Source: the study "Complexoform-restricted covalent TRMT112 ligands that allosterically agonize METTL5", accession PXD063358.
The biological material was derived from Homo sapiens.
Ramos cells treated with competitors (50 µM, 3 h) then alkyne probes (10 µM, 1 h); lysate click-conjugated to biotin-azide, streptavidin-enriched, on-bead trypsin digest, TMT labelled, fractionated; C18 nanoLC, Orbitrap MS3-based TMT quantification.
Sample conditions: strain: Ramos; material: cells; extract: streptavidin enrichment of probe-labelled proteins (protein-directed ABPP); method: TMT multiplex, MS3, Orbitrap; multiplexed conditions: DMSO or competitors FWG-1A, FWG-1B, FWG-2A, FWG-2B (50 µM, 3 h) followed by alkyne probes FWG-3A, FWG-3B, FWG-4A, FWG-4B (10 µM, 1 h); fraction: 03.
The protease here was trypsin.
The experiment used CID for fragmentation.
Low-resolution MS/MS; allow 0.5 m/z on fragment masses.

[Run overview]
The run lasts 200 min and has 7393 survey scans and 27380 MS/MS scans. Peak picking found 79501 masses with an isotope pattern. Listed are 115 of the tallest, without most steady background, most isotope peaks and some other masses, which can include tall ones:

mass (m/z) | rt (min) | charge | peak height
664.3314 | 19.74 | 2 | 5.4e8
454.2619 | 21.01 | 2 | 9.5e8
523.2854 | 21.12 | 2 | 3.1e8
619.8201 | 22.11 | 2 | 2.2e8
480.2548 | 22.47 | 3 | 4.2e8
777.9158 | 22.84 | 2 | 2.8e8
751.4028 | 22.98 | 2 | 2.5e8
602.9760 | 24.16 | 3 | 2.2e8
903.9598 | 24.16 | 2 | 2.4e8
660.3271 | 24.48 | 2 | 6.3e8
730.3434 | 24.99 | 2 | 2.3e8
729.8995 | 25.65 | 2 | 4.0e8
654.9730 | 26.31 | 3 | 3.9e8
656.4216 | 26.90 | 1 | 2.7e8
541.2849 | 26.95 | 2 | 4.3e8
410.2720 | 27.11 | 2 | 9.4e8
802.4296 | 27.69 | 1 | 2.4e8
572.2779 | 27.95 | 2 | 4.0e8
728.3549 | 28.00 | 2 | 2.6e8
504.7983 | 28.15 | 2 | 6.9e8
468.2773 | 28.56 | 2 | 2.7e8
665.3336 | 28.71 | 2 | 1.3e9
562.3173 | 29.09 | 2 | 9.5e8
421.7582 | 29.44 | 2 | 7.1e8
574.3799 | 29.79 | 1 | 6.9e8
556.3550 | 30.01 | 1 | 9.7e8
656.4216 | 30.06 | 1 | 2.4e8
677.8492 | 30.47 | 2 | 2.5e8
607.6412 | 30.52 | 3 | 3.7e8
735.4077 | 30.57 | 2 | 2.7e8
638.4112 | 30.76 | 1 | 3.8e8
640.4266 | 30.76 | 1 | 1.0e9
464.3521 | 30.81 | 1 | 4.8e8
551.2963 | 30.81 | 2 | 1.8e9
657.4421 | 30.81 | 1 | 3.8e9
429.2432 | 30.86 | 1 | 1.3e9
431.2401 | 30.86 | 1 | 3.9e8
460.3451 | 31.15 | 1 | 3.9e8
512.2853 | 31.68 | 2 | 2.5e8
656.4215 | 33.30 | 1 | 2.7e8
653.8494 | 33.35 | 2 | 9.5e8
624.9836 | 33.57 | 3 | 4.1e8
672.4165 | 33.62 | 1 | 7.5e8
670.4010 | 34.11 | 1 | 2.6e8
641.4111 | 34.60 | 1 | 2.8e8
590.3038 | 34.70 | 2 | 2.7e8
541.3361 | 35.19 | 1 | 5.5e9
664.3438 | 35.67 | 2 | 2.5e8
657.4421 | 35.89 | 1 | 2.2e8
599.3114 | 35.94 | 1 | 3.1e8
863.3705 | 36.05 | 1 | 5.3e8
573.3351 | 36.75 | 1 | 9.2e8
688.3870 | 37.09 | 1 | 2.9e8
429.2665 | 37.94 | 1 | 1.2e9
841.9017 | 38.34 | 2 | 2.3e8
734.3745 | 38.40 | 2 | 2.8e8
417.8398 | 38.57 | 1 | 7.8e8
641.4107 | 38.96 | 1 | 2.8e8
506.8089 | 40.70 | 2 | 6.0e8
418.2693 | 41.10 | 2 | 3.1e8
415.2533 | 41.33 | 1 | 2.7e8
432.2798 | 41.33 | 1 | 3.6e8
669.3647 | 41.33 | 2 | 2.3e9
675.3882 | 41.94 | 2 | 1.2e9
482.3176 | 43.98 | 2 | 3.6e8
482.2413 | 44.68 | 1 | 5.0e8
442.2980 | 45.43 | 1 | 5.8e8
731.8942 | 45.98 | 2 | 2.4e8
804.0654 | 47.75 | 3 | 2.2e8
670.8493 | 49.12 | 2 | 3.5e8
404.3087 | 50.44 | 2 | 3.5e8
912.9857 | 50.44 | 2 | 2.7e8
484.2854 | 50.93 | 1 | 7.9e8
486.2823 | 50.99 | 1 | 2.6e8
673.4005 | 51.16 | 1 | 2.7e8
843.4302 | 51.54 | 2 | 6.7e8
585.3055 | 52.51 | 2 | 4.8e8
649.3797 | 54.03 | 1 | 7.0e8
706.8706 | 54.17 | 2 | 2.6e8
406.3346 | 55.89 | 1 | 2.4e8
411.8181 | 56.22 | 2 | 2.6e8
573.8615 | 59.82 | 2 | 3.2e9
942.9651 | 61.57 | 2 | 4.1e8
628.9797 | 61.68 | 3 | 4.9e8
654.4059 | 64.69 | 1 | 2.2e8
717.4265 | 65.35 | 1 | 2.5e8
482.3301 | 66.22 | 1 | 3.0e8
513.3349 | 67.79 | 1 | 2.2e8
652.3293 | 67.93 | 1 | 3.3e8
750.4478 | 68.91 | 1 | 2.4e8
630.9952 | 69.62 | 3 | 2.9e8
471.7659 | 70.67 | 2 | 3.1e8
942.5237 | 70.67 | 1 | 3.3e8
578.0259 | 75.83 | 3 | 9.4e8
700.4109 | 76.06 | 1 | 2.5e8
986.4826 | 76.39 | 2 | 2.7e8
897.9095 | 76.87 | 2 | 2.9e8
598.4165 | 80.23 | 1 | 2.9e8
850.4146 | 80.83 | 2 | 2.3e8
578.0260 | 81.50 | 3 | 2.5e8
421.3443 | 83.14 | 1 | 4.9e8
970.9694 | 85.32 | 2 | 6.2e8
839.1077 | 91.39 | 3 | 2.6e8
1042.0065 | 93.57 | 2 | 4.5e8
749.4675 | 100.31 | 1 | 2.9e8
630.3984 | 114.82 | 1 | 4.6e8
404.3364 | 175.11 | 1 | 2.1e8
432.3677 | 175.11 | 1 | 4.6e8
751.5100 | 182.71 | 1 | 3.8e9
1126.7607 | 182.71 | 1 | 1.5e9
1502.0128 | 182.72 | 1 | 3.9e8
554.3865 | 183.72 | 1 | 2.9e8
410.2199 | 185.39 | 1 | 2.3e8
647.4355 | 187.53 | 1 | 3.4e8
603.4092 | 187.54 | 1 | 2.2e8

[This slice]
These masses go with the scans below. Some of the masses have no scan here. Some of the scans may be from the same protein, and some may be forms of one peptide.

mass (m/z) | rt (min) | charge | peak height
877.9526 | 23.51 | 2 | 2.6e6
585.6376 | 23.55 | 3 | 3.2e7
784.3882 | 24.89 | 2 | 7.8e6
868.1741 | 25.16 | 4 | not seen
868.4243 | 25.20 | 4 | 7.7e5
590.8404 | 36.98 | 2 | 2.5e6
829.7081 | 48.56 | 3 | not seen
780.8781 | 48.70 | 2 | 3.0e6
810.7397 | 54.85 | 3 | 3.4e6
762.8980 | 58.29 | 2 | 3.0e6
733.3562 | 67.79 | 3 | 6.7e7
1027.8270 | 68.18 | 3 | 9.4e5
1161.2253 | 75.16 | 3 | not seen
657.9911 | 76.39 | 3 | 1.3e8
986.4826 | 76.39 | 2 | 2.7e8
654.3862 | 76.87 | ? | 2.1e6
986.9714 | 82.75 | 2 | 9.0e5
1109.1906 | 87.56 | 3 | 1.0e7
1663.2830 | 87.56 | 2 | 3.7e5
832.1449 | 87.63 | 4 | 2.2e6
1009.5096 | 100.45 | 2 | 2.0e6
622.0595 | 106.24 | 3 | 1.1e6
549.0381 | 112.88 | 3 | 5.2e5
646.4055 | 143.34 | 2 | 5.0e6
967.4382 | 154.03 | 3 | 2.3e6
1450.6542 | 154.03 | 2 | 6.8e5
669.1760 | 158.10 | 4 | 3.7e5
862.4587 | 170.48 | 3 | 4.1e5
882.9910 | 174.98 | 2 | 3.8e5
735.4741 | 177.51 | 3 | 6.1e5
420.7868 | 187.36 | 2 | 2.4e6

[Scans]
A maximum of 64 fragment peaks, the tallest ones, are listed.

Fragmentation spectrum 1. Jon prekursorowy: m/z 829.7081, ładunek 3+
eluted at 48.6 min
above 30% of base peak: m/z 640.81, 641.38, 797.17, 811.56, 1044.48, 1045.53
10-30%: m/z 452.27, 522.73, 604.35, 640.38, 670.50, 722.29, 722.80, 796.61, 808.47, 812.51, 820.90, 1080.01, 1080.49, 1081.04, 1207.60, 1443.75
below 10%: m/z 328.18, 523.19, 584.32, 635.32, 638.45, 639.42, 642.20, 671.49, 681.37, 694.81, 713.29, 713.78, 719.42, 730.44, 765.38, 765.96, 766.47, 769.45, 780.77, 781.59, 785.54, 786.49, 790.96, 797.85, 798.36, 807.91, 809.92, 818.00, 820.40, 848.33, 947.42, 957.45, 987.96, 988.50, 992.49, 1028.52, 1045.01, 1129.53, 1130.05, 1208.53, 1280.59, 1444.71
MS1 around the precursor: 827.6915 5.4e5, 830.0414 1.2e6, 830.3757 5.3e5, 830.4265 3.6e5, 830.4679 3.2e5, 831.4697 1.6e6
Peak assignments: 604.35 y5, 719.42 y6 +D, 848.33 y7 +E, 947.42 y8 +V, 1044.48 y9 +P, 522.73 y9^2+, 1207.60 y10 +Y, 452.27 b1 +(tmtpro)-M(ox), 1280.59 b8, 640.81 b8^2+, 1443.75 b9 +Y, 722.29 b9^2+, 820.40 b11^2+ +PV, 811.56 b11-H2O^2+, 681.37 a3, 1208.53 y10 isotope, 1444.71 b9 isotope
Putative IDs:
- (tmtpro)-M(ox)PC(cam)SEQNLYPVEDENGER, 99%
Protein: Poly(ADP-ribose) glycohydrolase (PARG, Q86W56)

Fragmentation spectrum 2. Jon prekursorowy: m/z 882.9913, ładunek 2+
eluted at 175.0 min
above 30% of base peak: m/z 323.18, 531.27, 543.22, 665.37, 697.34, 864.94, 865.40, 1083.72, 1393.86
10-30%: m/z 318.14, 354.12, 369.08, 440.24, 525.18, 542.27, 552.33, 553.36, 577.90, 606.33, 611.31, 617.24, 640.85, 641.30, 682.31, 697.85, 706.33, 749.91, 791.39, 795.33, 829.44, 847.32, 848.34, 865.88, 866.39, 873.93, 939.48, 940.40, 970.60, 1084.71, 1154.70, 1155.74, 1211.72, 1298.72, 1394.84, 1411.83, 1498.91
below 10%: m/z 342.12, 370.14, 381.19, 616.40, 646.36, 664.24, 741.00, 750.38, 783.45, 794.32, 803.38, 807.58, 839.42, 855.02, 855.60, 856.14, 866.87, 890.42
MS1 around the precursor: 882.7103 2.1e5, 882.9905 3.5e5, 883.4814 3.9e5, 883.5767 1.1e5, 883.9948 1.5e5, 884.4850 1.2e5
Peak assignments: 354.12 y3 +STM(ox), 611.31 y6 +GSL, 682.31 y7 +A, 795.33 y8 +I, 531.27 b2 +(tmtpro)-IL, 807.58 b4 +LY, 970.60 b5 +Y, 1083.72 b6 +I, 1154.70 b7 +A, 1211.72 b8 +G, 1298.72 b9 +S, 1411.83 b10 +L, 1498.91 b11 +S, 750.38 b11^2+, 664.24 y7-H2O, 1393.86 b10-H2O, 616.40 a3, 873.93 parent-H2O^2+, 1084.71 b6 isotope, 1155.74 b7 isotope, 1394.84 b10-H2O isotope
Putative IDs:
- (tmtpro)-ILLYYIAGSLSTM(ox), 99%
Protein: Histone acetyltransferase type B catalytic subunit (HAT1, O14929)

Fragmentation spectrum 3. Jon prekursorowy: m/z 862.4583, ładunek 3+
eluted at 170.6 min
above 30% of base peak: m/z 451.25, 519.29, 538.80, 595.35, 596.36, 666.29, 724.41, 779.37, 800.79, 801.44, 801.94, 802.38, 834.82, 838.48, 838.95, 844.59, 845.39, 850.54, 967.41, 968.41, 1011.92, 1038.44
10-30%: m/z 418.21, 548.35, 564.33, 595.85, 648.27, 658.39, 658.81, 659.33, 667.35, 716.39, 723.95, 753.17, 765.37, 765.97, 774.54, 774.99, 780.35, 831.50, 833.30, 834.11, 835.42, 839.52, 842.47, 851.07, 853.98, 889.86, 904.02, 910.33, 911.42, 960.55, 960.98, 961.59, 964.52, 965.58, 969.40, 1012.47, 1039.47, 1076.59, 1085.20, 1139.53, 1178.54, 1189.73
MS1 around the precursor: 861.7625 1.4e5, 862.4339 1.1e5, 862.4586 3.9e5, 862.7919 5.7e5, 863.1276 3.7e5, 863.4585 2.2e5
Peak assignments: 418.21 y4, 519.29 y5 +T, 666.29 y6 +M(ox), 779.37 y7 +L, 910.33 y8 +M, 967.41 y9 +G, 1038.44 y10 +A, 1139.53 y11 +T, 850.54 b5, 1076.59 b7 +LI, 1189.73 b8 +L, 724.41 b11^2+ +SGL, 774.54 b12^2+ +T, 838.95 b14^2+ +AG, 904.02 b15^2+ +M, 960.55 b16^2+ +L, 648.27 y6-H2O, 780.35 y7 isotope, 968.41 y9 isotope, 1039.47 y10 isotope
Putative IDs:
- (tmtpro)-TLPSM(ox)LILSGLTAGMLM(ox)TDAGR, 99%
Protein: 1-acyl-sn-glycerol-3-phosphate acyltransferase epsilon (AGPAT5, Q9NUQ2)

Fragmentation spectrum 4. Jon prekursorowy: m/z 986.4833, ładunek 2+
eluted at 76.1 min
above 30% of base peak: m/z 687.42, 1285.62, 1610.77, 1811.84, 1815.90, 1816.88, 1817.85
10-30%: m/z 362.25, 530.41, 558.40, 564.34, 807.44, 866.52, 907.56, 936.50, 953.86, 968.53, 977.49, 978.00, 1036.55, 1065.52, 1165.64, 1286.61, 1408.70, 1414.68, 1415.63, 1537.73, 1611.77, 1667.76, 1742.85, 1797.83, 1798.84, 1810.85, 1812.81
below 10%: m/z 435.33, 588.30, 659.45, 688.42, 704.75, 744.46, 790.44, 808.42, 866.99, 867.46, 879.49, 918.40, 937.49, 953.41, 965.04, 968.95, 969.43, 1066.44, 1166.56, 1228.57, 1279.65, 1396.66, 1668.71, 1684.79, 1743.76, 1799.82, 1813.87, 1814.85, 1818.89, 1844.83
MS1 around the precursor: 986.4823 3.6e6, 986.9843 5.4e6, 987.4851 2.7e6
Peak assignments: 435.33 y3 +FLR, 564.34 y4 +E, 807.44 y6 +NE, 936.50 y7 +E, 1065.52 y8 +E, 1228.57 y9 +Y, 1285.62 y10 +G, 1414.68 y11 +E, 1610.77 y13 +PV, 362.25 b1 +(tmtpro)-G, 558.40 b3 +PV, 687.42 b4 +E, 744.46 b5 +G, 907.56 b6 +Y, 1036.55 b7 +E, 1165.64 b8 +E, 1279.65 b9 +N, 1408.70 b10 +E, 1537.73 b11 +E, 1684.79 b12 +F, 1797.83 b13 +L, 790.44 y6-NH3, 918.40 y7-H2O, 1396.66 y11-H2O, 1667.76 b12-NH3, 530.41 a3, 659.45 a4, 879.49 a6, 977.49 parent-H2O^2+, 688.42 b4 isotope, 808.42 y6 isotope, 937.49 y7 isotope, 1066.44 y8 isotope, 1166.56 b8 isotope, 1286.61 y10 isotope, 1415.63 y11 isotope, 1611.77 y13 isotope, 1668.71 b12-NH3 isotope, 1798.84 b13 isotope
Putative IDs:
- (tmtpro)-GPVEGYEENEEFLR, 99%
Protein: Multifunctional methyltransferase subunit TRM112-like protein (TRMT112, Q9UI30)

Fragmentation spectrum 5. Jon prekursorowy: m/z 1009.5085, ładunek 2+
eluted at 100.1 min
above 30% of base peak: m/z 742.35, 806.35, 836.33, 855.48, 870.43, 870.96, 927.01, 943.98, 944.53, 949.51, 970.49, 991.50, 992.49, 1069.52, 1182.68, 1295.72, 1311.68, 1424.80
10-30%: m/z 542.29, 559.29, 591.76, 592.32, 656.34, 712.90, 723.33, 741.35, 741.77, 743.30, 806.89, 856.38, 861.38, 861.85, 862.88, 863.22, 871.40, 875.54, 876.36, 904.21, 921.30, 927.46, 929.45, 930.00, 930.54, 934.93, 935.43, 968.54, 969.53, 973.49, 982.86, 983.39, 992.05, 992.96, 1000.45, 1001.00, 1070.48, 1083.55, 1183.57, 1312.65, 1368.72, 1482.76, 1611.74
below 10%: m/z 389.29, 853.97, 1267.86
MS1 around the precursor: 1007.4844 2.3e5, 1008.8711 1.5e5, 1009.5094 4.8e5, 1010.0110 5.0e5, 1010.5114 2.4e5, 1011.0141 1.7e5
Peak assignments: no assignments
Putative IDs: unassigned

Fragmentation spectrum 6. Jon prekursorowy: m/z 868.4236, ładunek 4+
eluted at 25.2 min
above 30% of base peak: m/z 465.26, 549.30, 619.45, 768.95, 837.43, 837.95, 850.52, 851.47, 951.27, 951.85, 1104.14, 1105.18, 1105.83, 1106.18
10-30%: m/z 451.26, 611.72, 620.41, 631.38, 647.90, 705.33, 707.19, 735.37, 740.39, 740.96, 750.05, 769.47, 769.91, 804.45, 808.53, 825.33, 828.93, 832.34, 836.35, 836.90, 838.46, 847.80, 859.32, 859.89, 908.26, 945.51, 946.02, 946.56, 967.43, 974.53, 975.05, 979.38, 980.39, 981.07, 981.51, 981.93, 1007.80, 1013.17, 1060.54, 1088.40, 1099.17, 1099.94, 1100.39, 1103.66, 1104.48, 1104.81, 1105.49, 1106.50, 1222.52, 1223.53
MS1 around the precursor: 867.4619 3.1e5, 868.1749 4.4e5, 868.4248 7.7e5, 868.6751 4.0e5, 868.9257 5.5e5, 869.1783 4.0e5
Peak assignments: 451.26 y1 +K(tmtpro), 619.45 y3 +PA, 647.90 y6^2+ +NK(tmtpro)E, 768.95 y9^2+ +GGQ, 837.43 y10^2+ +H, 945.51 y12^2+ +SE, 981.07 y13^2+ +A, 1060.54 y15^2+ +GT, 549.30 b2 +(tmtpro)-ED, 735.37 b4 +GE, 850.52 b5 +D, 979.38 b6 +E, 1222.52 b8 +NE, 967.43 b15^2+, 1088.40 b18^2+ +GGQ, 951.27 b21^3+ +NK(tmtpro)E, 832.34 b5-H2O, 620.41 y3 isotope, 851.47 b5 isotope, 980.39 b6 isotope, 1223.53 b8 isotope
Putative IDs:
- (tmtpro)-EDGEDENEEGTASEHGGQNK(tmtpro)EPAK(tmtpro) picked at isotope +1, 98%
Protein: Fanconi anemia group I protein (FANCI, Q9NVI1)

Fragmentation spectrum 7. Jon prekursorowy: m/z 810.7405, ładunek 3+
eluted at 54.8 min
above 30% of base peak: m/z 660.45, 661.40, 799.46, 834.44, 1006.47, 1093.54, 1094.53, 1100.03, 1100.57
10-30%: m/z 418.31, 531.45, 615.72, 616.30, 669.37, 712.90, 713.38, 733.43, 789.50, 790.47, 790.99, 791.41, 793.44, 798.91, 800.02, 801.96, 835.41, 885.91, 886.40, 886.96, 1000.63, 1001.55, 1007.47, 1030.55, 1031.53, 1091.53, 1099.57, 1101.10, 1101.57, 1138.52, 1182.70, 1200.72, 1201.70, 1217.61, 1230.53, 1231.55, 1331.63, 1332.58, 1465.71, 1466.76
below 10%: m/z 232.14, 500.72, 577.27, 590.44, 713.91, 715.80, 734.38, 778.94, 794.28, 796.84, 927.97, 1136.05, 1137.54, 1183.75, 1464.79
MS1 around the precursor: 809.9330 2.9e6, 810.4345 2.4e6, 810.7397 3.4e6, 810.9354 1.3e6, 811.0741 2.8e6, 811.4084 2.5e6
Peak assignments: 232.14 y2 +GR, 577.27 y5 +ETD, 733.43 y7 +GV, 834.44 y8 +T, 1006.47 y10 +GD, 1093.54 y11 +S, 1230.53 y12 +H, 615.72 y12^2+, 1331.63 y13 +T, 715.80 y14^2+ +V, 885.91 y17^2+ +PNE, 418.31 b1 +(tmtpro)-I, 531.45 b2 +I, 660.45 b3 +E, 1000.63 b6 +PNE, 1200.72 b8 +VT, 669.37 b9^2+ +H, 712.90 b10^2+ +S, 798.91 b12^2+ +GD, 1100.03 b18^2+, 1182.70 b8-H2O, 661.40 b3 isotope, 835.41 y8 isotope, 1001.55 b6 isotope, 1007.47 y10 isotope, 1094.53 y11 isotope, 1183.75 b8-H2O isotope, 1201.70 b8 isotope, 1231.55 y12 isotope, 1332.58 y13 isotope
Putative IDs:
- (tmtpro)-IIEPNEVTHSGDTGVETDGR, 99%
Protein: Isoform 3 of Xaa-Pro aminopeptidase 1 (XPNPEP1, Q9NQW7-3)

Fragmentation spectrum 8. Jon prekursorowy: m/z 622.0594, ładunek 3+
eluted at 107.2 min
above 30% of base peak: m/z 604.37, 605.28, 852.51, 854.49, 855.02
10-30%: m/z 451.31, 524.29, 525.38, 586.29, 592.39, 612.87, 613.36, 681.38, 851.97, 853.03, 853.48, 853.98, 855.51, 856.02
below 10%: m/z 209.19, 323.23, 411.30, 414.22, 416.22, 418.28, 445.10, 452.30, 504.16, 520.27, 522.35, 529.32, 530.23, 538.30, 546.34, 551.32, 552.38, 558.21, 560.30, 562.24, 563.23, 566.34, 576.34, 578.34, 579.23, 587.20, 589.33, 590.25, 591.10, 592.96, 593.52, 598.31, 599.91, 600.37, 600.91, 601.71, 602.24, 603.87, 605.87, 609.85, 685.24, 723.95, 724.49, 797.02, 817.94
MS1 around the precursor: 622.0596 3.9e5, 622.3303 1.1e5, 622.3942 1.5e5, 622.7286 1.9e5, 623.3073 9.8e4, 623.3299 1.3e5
Peak assignments: no assignments
Putative IDs: unidentified

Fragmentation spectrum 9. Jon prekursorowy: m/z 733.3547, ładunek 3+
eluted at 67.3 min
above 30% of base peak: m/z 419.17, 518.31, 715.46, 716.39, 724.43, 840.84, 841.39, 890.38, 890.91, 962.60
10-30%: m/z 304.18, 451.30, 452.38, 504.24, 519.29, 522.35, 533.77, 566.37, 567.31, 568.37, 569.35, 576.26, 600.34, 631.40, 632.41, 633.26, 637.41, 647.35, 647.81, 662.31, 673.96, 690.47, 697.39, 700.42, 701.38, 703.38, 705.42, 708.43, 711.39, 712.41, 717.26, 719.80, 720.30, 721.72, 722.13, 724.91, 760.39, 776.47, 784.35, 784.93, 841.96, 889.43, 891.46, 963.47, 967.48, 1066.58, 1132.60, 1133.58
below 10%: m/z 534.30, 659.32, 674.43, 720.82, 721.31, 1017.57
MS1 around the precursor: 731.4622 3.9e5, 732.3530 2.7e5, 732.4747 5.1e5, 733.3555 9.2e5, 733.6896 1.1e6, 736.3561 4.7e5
Peak assignments: 304.18 y2 +ER, 419.17 y3 +D, 518.31 y4 +V, 631.40 y5 +I, 760.39 y6 +E, 889.43 y7 +E, 1017.57 y8 +Q, 1132.60 y9 +D, 673.96 y11^2+ +DV, 566.37 b3 +(tmtpro)-FGG, 637.41 b4 +A, 708.43 b5 +A, 967.48 b8 +GSD, 1066.58 b9 +V, 533.77 b9^2+, 719.80 b12^2+ +DQE, 784.35 b13^2+ +E, 840.84 b14^2+ +I, 890.91 b15^2+ +V, 690.47 b5-H2O, 519.29 y4 isotope, 1133.58 y9 isotope
Putative IDs:
- (tmtpro)-FGGAAGSDVDQEEIVDER, 99%
Protein: E3 ubiquitin-protein ligase RNF14 (RNF14, Q9UBS8)

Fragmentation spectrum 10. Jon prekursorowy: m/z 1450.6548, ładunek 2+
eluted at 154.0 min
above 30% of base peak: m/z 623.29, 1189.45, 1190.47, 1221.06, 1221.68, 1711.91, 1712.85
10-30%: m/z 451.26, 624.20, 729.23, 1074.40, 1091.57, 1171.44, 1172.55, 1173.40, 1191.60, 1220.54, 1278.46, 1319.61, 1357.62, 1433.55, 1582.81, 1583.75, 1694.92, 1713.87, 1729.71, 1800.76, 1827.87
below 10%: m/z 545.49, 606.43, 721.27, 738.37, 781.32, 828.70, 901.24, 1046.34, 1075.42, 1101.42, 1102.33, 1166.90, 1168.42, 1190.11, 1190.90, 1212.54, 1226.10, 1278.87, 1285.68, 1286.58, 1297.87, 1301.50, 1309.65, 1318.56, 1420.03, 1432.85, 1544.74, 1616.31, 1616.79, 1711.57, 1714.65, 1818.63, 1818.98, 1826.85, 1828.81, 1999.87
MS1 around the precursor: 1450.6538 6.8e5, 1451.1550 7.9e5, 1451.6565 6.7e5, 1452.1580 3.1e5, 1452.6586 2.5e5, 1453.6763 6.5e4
Peak assignments: 451.26 y3 +EFR, 623.29 y5 +GD, 738.37 y6 +D, 1101.42 y9 +SIY, 1172.55 y10 +A, 1285.68 y11 +L, 1582.81 y14 +LLA, 1711.91 y15 +E, 1826.85 y16 +D, 1221.06 y21^2+, 1278.46 y22^2+ +D, 1074.40 b9, 1189.45 b10 +D, 1318.56 b11 +E, 1544.74 b13 +LL, 1999.87 b18, 721.27 y6-NH3, 1694.92 y15-NH3, 729.23 b6-NH3, 1171.44 b10-H2O, 1301.50 b11-NH3, 1046.34 a9, 624.20 y5 isotope, 1075.42 b9 isotope, 1173.40 y10 isotope, 1286.58 y11 isotope, 1583.75 y14 isotope, 1827.87 y16 isotope
Putative IDs:
- (ac)-SSEDREAQEDELLALASIYDGDEFR, 99%
Protein: E3 ubiquitin-protein ligase RNF14 (RNF14, Q9UBS8)

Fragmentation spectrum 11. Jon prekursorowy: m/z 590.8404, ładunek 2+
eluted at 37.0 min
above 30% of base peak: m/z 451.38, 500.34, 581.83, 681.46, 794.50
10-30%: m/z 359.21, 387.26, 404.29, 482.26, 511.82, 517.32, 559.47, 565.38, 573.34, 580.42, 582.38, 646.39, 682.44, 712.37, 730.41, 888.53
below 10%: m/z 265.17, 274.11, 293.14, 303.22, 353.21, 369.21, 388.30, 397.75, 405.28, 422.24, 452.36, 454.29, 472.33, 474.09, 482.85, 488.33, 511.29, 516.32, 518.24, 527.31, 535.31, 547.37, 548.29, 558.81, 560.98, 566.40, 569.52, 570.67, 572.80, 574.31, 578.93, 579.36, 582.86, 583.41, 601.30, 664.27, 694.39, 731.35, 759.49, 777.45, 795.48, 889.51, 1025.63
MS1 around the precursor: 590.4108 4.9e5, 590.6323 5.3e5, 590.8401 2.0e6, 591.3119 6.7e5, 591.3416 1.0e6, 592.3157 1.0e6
Peak assignments: 451.38 y1 +K(tmtpro), 580.42 y2 +E, 681.46 y3 +T, 794.50 y4 +I, 397.75 y4^2+, 482.85 y6^2+ +GL, 547.37 y7^2+ +E, 274.11 b3 +SEG, 387.26 b4 +L, 500.34 b5 +I, 601.30 b6 +T, 730.41 b7 +E, 777.45 y4-NH3, 369.21 b4-H2O, 482.26 b5-H2O, 712.37 b7-H2O, 359.21 a4, 472.33 a5, 573.34 a6, 581.83 parent-H2O^2+, 388.30 b4 isotope, 452.36 y1 isotope, 682.44 y3 isotope, 731.35 b7 isotope, 795.48 y4 isotope
Putative IDs:
- SEGLITEK(tmtpro), 99%
Protein: CDK5 regulatory subunit-associated protein 2 (CDK5RAP2, Q96SN8)

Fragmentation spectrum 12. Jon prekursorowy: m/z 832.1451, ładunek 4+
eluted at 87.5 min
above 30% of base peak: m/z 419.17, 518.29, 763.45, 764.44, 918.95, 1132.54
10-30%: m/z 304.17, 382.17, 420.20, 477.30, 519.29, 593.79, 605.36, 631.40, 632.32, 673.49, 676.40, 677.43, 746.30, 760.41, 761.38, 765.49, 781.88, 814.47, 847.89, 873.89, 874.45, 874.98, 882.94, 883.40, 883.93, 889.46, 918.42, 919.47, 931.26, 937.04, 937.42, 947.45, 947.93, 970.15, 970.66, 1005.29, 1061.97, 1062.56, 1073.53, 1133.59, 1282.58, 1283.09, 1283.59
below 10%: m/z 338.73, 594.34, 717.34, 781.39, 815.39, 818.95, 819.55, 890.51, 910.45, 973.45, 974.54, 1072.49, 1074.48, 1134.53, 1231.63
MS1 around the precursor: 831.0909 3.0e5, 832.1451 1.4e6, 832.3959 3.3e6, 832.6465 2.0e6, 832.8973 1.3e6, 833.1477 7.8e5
Compared with scan 9, the neutral mass is about 1127.51 Da heavier. The peaks in common include that scan's y2, y3, y4, y5, y6, y7 and y9.
Peak assignments: 304.17 y2 +ER, 419.17 y3 +D, 518.29 y4 +V, 631.40 y5 +I, 760.41 y6 +E, 889.46 y7 +E, 1132.54 y9 +DQ, 1231.63 y10 +V, 781.39 y14^2+, 1005.29 y19^2+, 1061.97 y20^2+ +L, 1282.58 y24^2+, 477.30 b2 +(tmtpro)-TA, 605.36 b3 +Q, 676.40 b4 +A, 763.45 b5 +S, 974.54 b7 +PN, 882.94 b15^2+, 918.95 b16^2+ +A, 717.34 y12^2+ or b11^2+, 947.45 y18^2+ or b17^2+, 420.20 y3 isotope, 632.32 y5 isotope, 761.38 y6 isotope, 764.44 b5 isotope, 890.51 y7 isotope, 1133.59 y9 isotope
Putative IDs:
- (tmtpro)-TAQASPNTELDFGGAAGSDVDQEEIVDER, 99%
Protein: E3 ubiquitin-protein ligase RNF14 (RNF14, Q9UBS8)

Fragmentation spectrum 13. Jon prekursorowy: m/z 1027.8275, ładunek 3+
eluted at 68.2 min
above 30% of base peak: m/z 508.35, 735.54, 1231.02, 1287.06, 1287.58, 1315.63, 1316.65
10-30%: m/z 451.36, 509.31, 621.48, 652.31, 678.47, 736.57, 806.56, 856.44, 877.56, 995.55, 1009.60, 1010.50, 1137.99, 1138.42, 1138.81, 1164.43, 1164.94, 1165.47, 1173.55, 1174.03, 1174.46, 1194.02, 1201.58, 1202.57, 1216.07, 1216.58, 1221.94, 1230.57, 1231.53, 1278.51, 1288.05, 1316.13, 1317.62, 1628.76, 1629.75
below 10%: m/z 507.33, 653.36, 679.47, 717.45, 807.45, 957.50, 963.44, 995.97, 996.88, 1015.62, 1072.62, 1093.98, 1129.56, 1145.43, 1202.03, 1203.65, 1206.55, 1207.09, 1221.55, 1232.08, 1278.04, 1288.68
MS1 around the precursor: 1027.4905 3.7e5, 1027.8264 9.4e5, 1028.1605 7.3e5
Peak assignments: 451.36 y1 +K(tmtpro), 508.35 y2 +G, 621.48 y3 +I, 678.47 y4 +G, 735.54 y5 +G, 806.56 y6 +A, 877.56 y7 +A, 856.44 b5, 957.50 b6 +T, 1072.62 b7 +D, 1201.58 b8 +E, 1628.76 b12, 1137.99 b18^2+, 1202.03 b20^2+ +AG, 1231.02 b21^2+ +G, 1287.06 b22^2+ +I, 717.45 y5-H2O, 995.97 y17-H2O^2+, 1221.55 b21-H2O^2+, 1173.55 b19^2+ or a8, 1315.63 b9 or b23^2+, 509.31 y2 isotope, 679.47 y4 isotope, 736.57 y5 isotope, 807.45 y6 isotope, 1629.75 b12 isotope
Putative IDs:
- (tmtpro)-ESSTFTDENPSETEESEAAGGIGK(tmtpro) picked at isotope +1, 98%
Protein: Isoform 3 of Ligand-dependent corepressor (LCOR, Q96JN0-3)

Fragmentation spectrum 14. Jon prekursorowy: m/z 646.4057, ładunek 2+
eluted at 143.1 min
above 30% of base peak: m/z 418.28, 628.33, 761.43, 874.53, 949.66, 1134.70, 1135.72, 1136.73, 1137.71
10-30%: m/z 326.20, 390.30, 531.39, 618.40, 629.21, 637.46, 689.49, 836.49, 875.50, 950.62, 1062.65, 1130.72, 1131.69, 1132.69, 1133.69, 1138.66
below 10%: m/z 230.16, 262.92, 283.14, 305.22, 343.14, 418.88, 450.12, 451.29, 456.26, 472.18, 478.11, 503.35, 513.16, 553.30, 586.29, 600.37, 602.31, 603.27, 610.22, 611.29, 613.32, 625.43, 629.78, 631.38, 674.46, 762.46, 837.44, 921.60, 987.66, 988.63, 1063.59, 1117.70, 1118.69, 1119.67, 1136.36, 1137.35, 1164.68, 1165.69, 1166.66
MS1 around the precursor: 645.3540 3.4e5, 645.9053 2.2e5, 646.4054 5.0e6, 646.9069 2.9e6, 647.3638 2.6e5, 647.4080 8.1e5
Peak assignments: 343.14 y3 +PAR, 456.26 y4 +L, 603.27 y5 +F, 674.46 y6 +A, 761.43 y7 +S, 874.53 y8 +L, 418.28 b1 +(tmtpro)-L, 531.39 b2 +L, 618.40 b3 +S, 689.49 b4 +A, 836.49 b5 +F, 949.66 b6 +L, 1117.70 b8 +PA, 326.20 y3-NH3, 586.29 y5-NH3, 600.37 b3-H2O, 390.30 a1, 503.35 a2, 921.60 a6, 637.46 parent-H2O^2+, 762.46 y7 isotope, 837.44 b5 isotope, 875.50 y8 isotope, 950.62 b6 isotope, 1118.69 b8 isotope
Putative IDs:
- (tmtpro)-LLSAFLPAR, 99%
Protein: 1-acyl-sn-glycerol-3-phosphate acyltransferase epsilon (AGPAT5, Q9NUQ2)

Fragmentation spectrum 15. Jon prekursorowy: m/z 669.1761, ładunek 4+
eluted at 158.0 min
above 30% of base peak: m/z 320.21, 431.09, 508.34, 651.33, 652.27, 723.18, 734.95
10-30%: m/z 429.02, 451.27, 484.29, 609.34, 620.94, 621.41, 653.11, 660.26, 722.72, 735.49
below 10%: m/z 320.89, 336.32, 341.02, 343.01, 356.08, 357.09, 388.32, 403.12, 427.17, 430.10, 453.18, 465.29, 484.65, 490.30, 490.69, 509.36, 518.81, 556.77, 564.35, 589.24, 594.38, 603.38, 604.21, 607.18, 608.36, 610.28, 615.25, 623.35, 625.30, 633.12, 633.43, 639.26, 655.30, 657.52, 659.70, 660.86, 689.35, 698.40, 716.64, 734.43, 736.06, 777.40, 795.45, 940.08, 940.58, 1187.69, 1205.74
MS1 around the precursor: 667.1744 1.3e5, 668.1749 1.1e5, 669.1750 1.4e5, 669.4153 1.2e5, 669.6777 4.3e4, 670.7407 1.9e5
Peak assignments: 451.27 y1 +K(tmtpro), 508.34 y2 +G, 609.34 y3 +T, 795.45 y4 +W, 1205.74 y8, 603.38 y8^2+, 734.95 b8^2+, 940.08 b12^2+, 490.30 y2-H2O, 777.40 y4-H2O, 509.36 y2 isotope, 610.28 y3 isotope
Putative IDs:
- (tmtpro)-LPPPTILK(tmtpro)PVTLWTGK(tmtpro), 90%
Protein: DNA-directed RNA polymerase III subunit RPC1 (POLR3A, O14802)

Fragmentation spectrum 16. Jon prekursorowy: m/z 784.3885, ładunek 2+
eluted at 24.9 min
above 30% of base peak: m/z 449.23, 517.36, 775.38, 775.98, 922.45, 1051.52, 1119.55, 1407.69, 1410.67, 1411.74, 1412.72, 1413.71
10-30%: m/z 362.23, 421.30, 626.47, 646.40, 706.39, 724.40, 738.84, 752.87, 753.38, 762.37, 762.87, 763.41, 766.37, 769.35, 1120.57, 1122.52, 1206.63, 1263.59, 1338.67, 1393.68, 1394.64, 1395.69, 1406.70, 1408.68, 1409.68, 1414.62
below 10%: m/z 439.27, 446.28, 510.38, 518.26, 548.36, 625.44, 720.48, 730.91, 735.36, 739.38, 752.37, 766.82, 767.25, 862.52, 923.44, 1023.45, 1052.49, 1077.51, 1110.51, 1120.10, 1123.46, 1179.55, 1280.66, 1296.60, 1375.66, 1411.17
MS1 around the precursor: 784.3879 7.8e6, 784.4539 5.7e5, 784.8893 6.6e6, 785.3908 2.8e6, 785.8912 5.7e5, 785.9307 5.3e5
Peak assignments: 446.28 y4, 517.36 y5 +A, 646.40 y6 +E, 862.52 y8 +SE, 1119.55 y10 +PC(cam), 1206.63 y11 +S, 362.23 b1 +(tmtpro)-G, 449.23 b2 +S, 706.39 b4 +PC(cam), 922.45 b6 +SE, 1051.52 b7 +E, 1122.52 b8 +A, 1179.55 b9 +G, 1280.66 b10 +T, 1393.68 b11 +L, 1375.66 b11-H2O, 421.30 a2, 1023.45 a7, 923.44 b6 isotope, 1052.49 b7 isotope, 1123.46 b8 isotope, 1394.64 b11 isotope
Putative IDs:
- (tmtpro)-GSPC(cam)SEEAGTLR, 99%
Protein: Fanconi anemia group I protein (FANCI, Q9NVI1)

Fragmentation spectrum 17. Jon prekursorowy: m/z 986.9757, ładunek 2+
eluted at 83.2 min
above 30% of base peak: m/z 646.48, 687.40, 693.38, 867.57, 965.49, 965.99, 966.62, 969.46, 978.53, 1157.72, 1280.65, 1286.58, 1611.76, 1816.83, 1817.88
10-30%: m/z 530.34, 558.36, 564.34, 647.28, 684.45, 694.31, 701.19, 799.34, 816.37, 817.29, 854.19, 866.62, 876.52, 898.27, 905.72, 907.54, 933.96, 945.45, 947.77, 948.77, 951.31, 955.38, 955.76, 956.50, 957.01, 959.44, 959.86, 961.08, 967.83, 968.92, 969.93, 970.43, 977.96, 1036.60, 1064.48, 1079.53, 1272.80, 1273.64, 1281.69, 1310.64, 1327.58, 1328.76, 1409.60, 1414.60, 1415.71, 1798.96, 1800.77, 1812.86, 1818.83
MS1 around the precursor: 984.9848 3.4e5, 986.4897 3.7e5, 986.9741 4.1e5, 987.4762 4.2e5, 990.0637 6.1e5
Relative to scan 4, the neutral mass is about 0.98 Da heavier. Recurring here: scan 4's b3, b4, b6, b7 and y4.
Peak assignments: 564.34 y4, 693.38 y5 +E, 1286.58 y10, 1611.76 y13 +PVE, 558.36 b3 +(tmtpro)-GPV, 687.40 b4 +E, 907.54 b6 +GY, 1036.60 b7 +E, 1280.65 b9 +EN(deam), 1409.60 b10 +E, 1798.96 b13 +EFL, 530.34 a3, 977.96 parent-H2O^2+, 694.31 y5 isotope, 1281.69 b9 isotope
Putative IDs:
- (tmtpro)-GPVEGYEEN(deam)EEFLR, 99%
Protein: Multifunctional methyltransferase subunit TRM112-like protein (TRMT112, Q9UI30)

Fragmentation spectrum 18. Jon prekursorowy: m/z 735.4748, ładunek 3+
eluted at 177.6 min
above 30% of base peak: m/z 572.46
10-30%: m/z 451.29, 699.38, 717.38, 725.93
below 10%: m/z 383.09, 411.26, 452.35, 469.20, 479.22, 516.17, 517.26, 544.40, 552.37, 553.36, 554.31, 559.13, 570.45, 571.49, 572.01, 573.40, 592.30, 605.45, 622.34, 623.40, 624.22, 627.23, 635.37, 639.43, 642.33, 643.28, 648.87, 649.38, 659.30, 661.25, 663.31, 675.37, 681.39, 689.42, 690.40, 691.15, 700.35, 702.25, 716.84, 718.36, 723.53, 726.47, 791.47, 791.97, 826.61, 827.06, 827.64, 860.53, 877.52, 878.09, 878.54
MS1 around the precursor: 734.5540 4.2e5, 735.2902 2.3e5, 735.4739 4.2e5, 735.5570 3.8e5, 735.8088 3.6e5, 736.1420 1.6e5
Peak assignments: 451.29 y1 +K(tmtpro), 552.37 y2 +T, 623.40 y3 +A, 648.87 b9^2+, 699.38 b10^2+ +T, 791.47 b12^2+ +AL, 827.06 b13^2+ +A, 877.52 b14^2+ +T, 605.45 y3-H2O, 690.40 b10-H2O^2+, 725.93 b11-H2O^2+, 452.35 y1 isotope, 553.36 y2 isotope, 624.22 y3 isotope
Putative IDs:
- (tmtpro)-SLELLPIILTALATK(tmtpro), 90%
Protein: Fanconi anemia group I protein (FANCI, Q9NVI1)

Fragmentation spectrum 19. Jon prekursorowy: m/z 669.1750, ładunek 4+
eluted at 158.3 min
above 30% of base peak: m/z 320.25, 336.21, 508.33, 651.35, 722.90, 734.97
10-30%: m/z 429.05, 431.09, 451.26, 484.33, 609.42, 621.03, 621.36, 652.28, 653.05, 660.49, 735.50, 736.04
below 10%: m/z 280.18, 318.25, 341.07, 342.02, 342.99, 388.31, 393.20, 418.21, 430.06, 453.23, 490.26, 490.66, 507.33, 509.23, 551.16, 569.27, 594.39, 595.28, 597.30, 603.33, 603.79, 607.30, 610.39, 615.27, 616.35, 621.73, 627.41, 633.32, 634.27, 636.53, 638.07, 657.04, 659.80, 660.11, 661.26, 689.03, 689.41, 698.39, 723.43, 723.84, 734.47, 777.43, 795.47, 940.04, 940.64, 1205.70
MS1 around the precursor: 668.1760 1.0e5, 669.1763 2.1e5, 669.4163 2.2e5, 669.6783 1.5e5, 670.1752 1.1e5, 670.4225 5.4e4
The same precursor as scan 15 and at about the same time. The peaks in common include scan 15's b8^2+, y1, y2, y3, y4, y8 and y8^2+.
Peak assignments: 451.26 y1 +K(tmtpro), 508.33 y2 +G, 609.42 y3 +T, 795.47 y4 +W, 1205.70 y8, 603.33 y8^2+, 418.21 b1 +(tmtpro)-L, 734.97 b8^2+, 777.43 y4-H2O, 509.23 y2 isotope, 610.39 y3 isotope
Putative IDs:
- (tmtpro)-LPPPTILK(tmtpro)PVTLWTGK(tmtpro), 90%
Protein: DNA-directed RNA polymerase III subunit RPC1 (POLR3A, O14802)

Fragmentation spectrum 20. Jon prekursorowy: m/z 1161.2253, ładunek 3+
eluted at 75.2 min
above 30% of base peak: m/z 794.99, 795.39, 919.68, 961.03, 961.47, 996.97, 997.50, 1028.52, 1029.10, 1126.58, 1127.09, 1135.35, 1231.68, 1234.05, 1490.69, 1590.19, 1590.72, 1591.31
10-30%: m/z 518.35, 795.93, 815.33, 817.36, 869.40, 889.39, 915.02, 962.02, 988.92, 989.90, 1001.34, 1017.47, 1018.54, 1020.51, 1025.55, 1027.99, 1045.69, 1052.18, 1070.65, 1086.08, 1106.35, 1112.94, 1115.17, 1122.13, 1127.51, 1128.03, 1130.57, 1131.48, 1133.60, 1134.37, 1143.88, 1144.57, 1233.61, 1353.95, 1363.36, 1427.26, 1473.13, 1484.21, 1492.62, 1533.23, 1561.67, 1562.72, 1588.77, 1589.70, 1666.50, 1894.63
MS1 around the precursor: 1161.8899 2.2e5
Against scan 12, this peptide measures about 156.10 Da heavier. The peaks in common include scan 12's y4 and y7. Moved by the same mass, divided by the ion's charge: scan 12's b5 to 919.68 (b6 here), b7 to 1130.57 (b8 here), b15^2+ to 961.47 (b16^2+ here), b16^2+ to 996.97 (b17^2+ here).
Peak assignments: 518.35 y4, 889.39 y7 +EEI, 1017.47 y8 +Q, 1490.69 y13, 1561.67 y14 +A, 817.36 y15^2+ +A, 919.68 b6, 1130.57 b8 +PN, 1588.77 b12, 794.99 b12^2+, 961.47 b16^2+, 996.97 b17^2+ +A, 1590.19 b28^2+, 1231.68 y10 or b9, 1018.54 y8 isotope, 1562.72 y14 isotope
Putative IDs:
- (tmtpro)-RTAQASPNTELDFGGAAGSDVDQEEIVDER, 90%
Protein: E3 ubiquitin-protein ligase RNF14 (RNF14, Q9UBS8)

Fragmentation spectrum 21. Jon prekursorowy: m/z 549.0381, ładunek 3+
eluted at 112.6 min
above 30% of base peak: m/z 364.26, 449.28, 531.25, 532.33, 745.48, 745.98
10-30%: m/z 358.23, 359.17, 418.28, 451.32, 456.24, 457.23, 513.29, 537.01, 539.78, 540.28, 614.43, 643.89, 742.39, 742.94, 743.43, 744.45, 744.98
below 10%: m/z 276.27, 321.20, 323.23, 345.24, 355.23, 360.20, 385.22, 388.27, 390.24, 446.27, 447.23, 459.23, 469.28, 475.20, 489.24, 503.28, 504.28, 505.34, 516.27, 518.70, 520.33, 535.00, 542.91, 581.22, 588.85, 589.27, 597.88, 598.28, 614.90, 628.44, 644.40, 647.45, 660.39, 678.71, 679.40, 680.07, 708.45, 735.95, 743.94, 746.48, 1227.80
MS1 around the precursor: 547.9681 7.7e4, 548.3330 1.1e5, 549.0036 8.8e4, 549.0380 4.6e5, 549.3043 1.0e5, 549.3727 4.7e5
Peak assignments: 1227.80 y8, 614.43 y8^2+, 418.28 b1 +(tmtpro)-L, 628.44 b3 +PI, 643.89 b6^2+ +LIK(tmtpro), 735.95 b8^2+ +PS, 390.24 a1
Putative IDs:
- (tmtpro)-LPILIK(tmtpro)PSR, 90%
Protein: CDK5 regulatory subunit-associated protein 2 (CDK5RAP2, Q96SN8)

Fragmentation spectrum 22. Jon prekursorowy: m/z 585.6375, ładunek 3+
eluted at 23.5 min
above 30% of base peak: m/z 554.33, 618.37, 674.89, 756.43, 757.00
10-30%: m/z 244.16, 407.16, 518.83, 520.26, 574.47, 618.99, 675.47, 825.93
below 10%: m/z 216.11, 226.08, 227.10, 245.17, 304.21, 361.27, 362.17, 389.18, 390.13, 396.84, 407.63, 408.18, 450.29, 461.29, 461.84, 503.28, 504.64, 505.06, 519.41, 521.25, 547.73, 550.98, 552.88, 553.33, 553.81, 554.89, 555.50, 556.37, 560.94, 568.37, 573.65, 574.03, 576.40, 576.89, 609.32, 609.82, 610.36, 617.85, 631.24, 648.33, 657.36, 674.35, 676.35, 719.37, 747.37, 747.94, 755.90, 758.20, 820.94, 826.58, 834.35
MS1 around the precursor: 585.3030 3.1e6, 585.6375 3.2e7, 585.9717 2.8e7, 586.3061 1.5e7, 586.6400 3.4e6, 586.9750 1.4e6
Peak assignments: 361.27 y3^2+ +NK(tmtpro)R, 396.84 y4^2+ +A, 461.29 y5^2+ +E, 518.83 y6^2+ +D, 554.33 y7^2+ +A, 618.37 y8^2+ +Q, 674.89 y9^2+ +L, 756.43 y10^2+ +Y, 244.16 b2 +NE, 407.16 b3 +Y, 520.26 b4 +L, 648.33 b5 +Q, 719.37 b6 +A, 226.08 b2-H2O, 390.13 b3-NH3, 216.11 a2, 521.25 b4 isotope
Putative IDs:
- NEYLQADEANK(tmtpro)R, 99%
Protein: E3 ubiquitin-protein ligase RNF14 (RNF14, Q9UBS8)

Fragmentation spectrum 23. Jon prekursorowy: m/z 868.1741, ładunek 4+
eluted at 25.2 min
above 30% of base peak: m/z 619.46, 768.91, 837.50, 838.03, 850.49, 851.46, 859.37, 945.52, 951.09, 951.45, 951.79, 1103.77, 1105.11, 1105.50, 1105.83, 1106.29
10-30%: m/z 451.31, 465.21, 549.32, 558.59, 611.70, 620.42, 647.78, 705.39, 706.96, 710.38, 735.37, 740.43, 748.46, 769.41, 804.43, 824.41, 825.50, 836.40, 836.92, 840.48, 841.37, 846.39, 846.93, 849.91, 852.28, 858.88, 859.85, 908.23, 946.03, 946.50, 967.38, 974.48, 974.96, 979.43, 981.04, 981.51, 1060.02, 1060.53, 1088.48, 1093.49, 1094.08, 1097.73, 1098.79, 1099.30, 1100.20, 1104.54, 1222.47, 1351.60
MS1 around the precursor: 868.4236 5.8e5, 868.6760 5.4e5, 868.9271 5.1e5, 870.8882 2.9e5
Peak assignments: 451.31 y1 +K(tmtpro), 619.46 y3 +PA, 748.46 y4 +E, 740.43 y8^2+, 768.91 y9^2+ +G, 837.50 y10^2+ +H, 945.52 y12^2+ +SE, 981.04 y13^2+ +A, 1060.02 y15^2+ +GT, 549.32 b2 +(tmtpro)-ED, 735.37 b4 +GE, 850.49 b5 +D, 979.43 b6 +E, 1093.49 b7 +N, 1222.47 b8 +E, 1351.60 b9 +E, 967.38 b15^2+, 1088.48 b18^2+ +GGQ, 951.09 b21^3+ +NK(tmtpro)E, 620.42 y3 isotope, 851.46 b5 isotope
Putative IDs:
- (tmtpro)-EDGEDENEEGTASEHGGQNK(tmtpro)EPAK(tmtpro), 99%
Protein: Fanconi anemia group I protein (FANCI, Q9NVI1)

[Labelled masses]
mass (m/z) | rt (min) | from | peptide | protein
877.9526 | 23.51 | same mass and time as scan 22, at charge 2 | NEYLQADEANK(tmtpro)R | RNF14
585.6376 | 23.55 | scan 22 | NEYLQADEANK(tmtpro)R | RNF14
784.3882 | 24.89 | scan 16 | (tmtpro)-GSPC(cam)SEEAGTLR | FANCI
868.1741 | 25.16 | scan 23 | (tmtpro)-EDGEDENEEGTASEHGGQNK(tmtpro)EPAK(tmtpro) | FANCI
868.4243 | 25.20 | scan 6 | (tmtpro)-EDGEDENEEGTASEHGGQNK(tmtpro)EPAK(tmtpro) picked at isotope +1 | FANCI
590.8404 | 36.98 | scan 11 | SEGLITEK(tmtpro) | CDK5RAP2
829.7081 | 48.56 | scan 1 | (tmtpro)-M(ox)PC(cam)SEQNLYPVEDENGER | PARG
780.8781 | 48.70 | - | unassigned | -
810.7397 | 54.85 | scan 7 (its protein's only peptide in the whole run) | (tmtpro)-IIEPNEVTHSGDTGVETDGR | XPNPEP1 (rests on one peptide)
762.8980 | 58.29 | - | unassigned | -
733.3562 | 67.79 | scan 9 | (tmtpro)-FGGAAGSDVDQEEIVDER | RNF14
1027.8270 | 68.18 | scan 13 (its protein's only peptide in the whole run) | (tmtpro)-ESSTFTDENPSETEESEAAGGIGK(tmtpro) picked at isotope +1 | LCOR (rests on one peptide)
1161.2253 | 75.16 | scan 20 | (tmtpro)-RTAQASPNTELDFGGAAGSDVDQEEIVDER | RNF14
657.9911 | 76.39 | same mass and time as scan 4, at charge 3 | (tmtpro)-GPVEGYEENEEFLR | TRMT112
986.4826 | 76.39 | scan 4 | (tmtpro)-GPVEGYEENEEFLR | TRMT112
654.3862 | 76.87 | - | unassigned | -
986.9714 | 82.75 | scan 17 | (tmtpro)-GPVEGYEEN(deam)EEFLR | TRMT112
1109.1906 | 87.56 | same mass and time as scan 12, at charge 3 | (tmtpro)-TAQASPNTELDFGGAAGSDVDQEEIVDER | RNF14
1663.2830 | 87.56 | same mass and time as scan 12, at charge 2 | (tmtpro)-TAQASPNTELDFGGAAGSDVDQEEIVDER | RNF14
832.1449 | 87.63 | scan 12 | (tmtpro)-TAQASPNTELDFGGAAGSDVDQEEIVDER | RNF14
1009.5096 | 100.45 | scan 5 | unassigned | -
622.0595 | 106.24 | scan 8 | unassigned | -
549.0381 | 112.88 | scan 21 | (tmtpro)-LPILIK(tmtpro)PSR | CDK5RAP2
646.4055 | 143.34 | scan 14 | (tmtpro)-LLSAFLPAR | AGPAT5
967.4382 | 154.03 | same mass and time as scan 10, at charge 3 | (ac)-SSEDREAQEDELLALASIYDGDEFR | RNF14
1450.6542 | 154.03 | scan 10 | (ac)-SSEDREAQEDELLALASIYDGDEFR | RNF14
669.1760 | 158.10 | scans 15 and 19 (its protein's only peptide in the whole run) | (tmtpro)-LPPPTILK(tmtpro)PVTLWTGK(tmtpro) | POLR3A (rests on one peptide)
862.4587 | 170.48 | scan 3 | (tmtpro)-TLPSM(ox)LILSGLTAGMLM(ox)TDAGR | AGPAT5
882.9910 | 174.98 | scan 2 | (tmtpro)-ILLYYIAGSLSTM(ox) | HAT1
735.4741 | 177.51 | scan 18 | (tmtpro)-SLELLPIILTALATK(tmtpro) | FANCI
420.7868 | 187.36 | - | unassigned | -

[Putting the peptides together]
- Scans 3 and 14: 2 peptides of 1-acyl-sn-glycerol-3-phosphate acyltransferase epsilon (AGPAT5, Q9NUQ2). These scans cover residues 37-45 and 321-342 of its 364 residues.
- Scans 6, 16, 18 and 23: 3 peptides of Fanconi anemia group I protein (FANCI, Q9NVI1). These scans cover residues 53-64, 126-140 and 1300-1323 of its 1328 residues.
- Scans 9, 10, 12, 20 and 22: 5 peptides of E3 ubiquitin-protein ligase RNF14 (RNF14, Q9UBS8). These scans cover residues 2-26, 157-186 and 362-373 of its 474 residues.
- Scans 11 and 21: 2 peptides of CDK5 regulatory subunit-associated protein 2 (CDK5RAP2, Q96SN8). These scans cover residues 520-527 and 938-946 of its 1893 residues.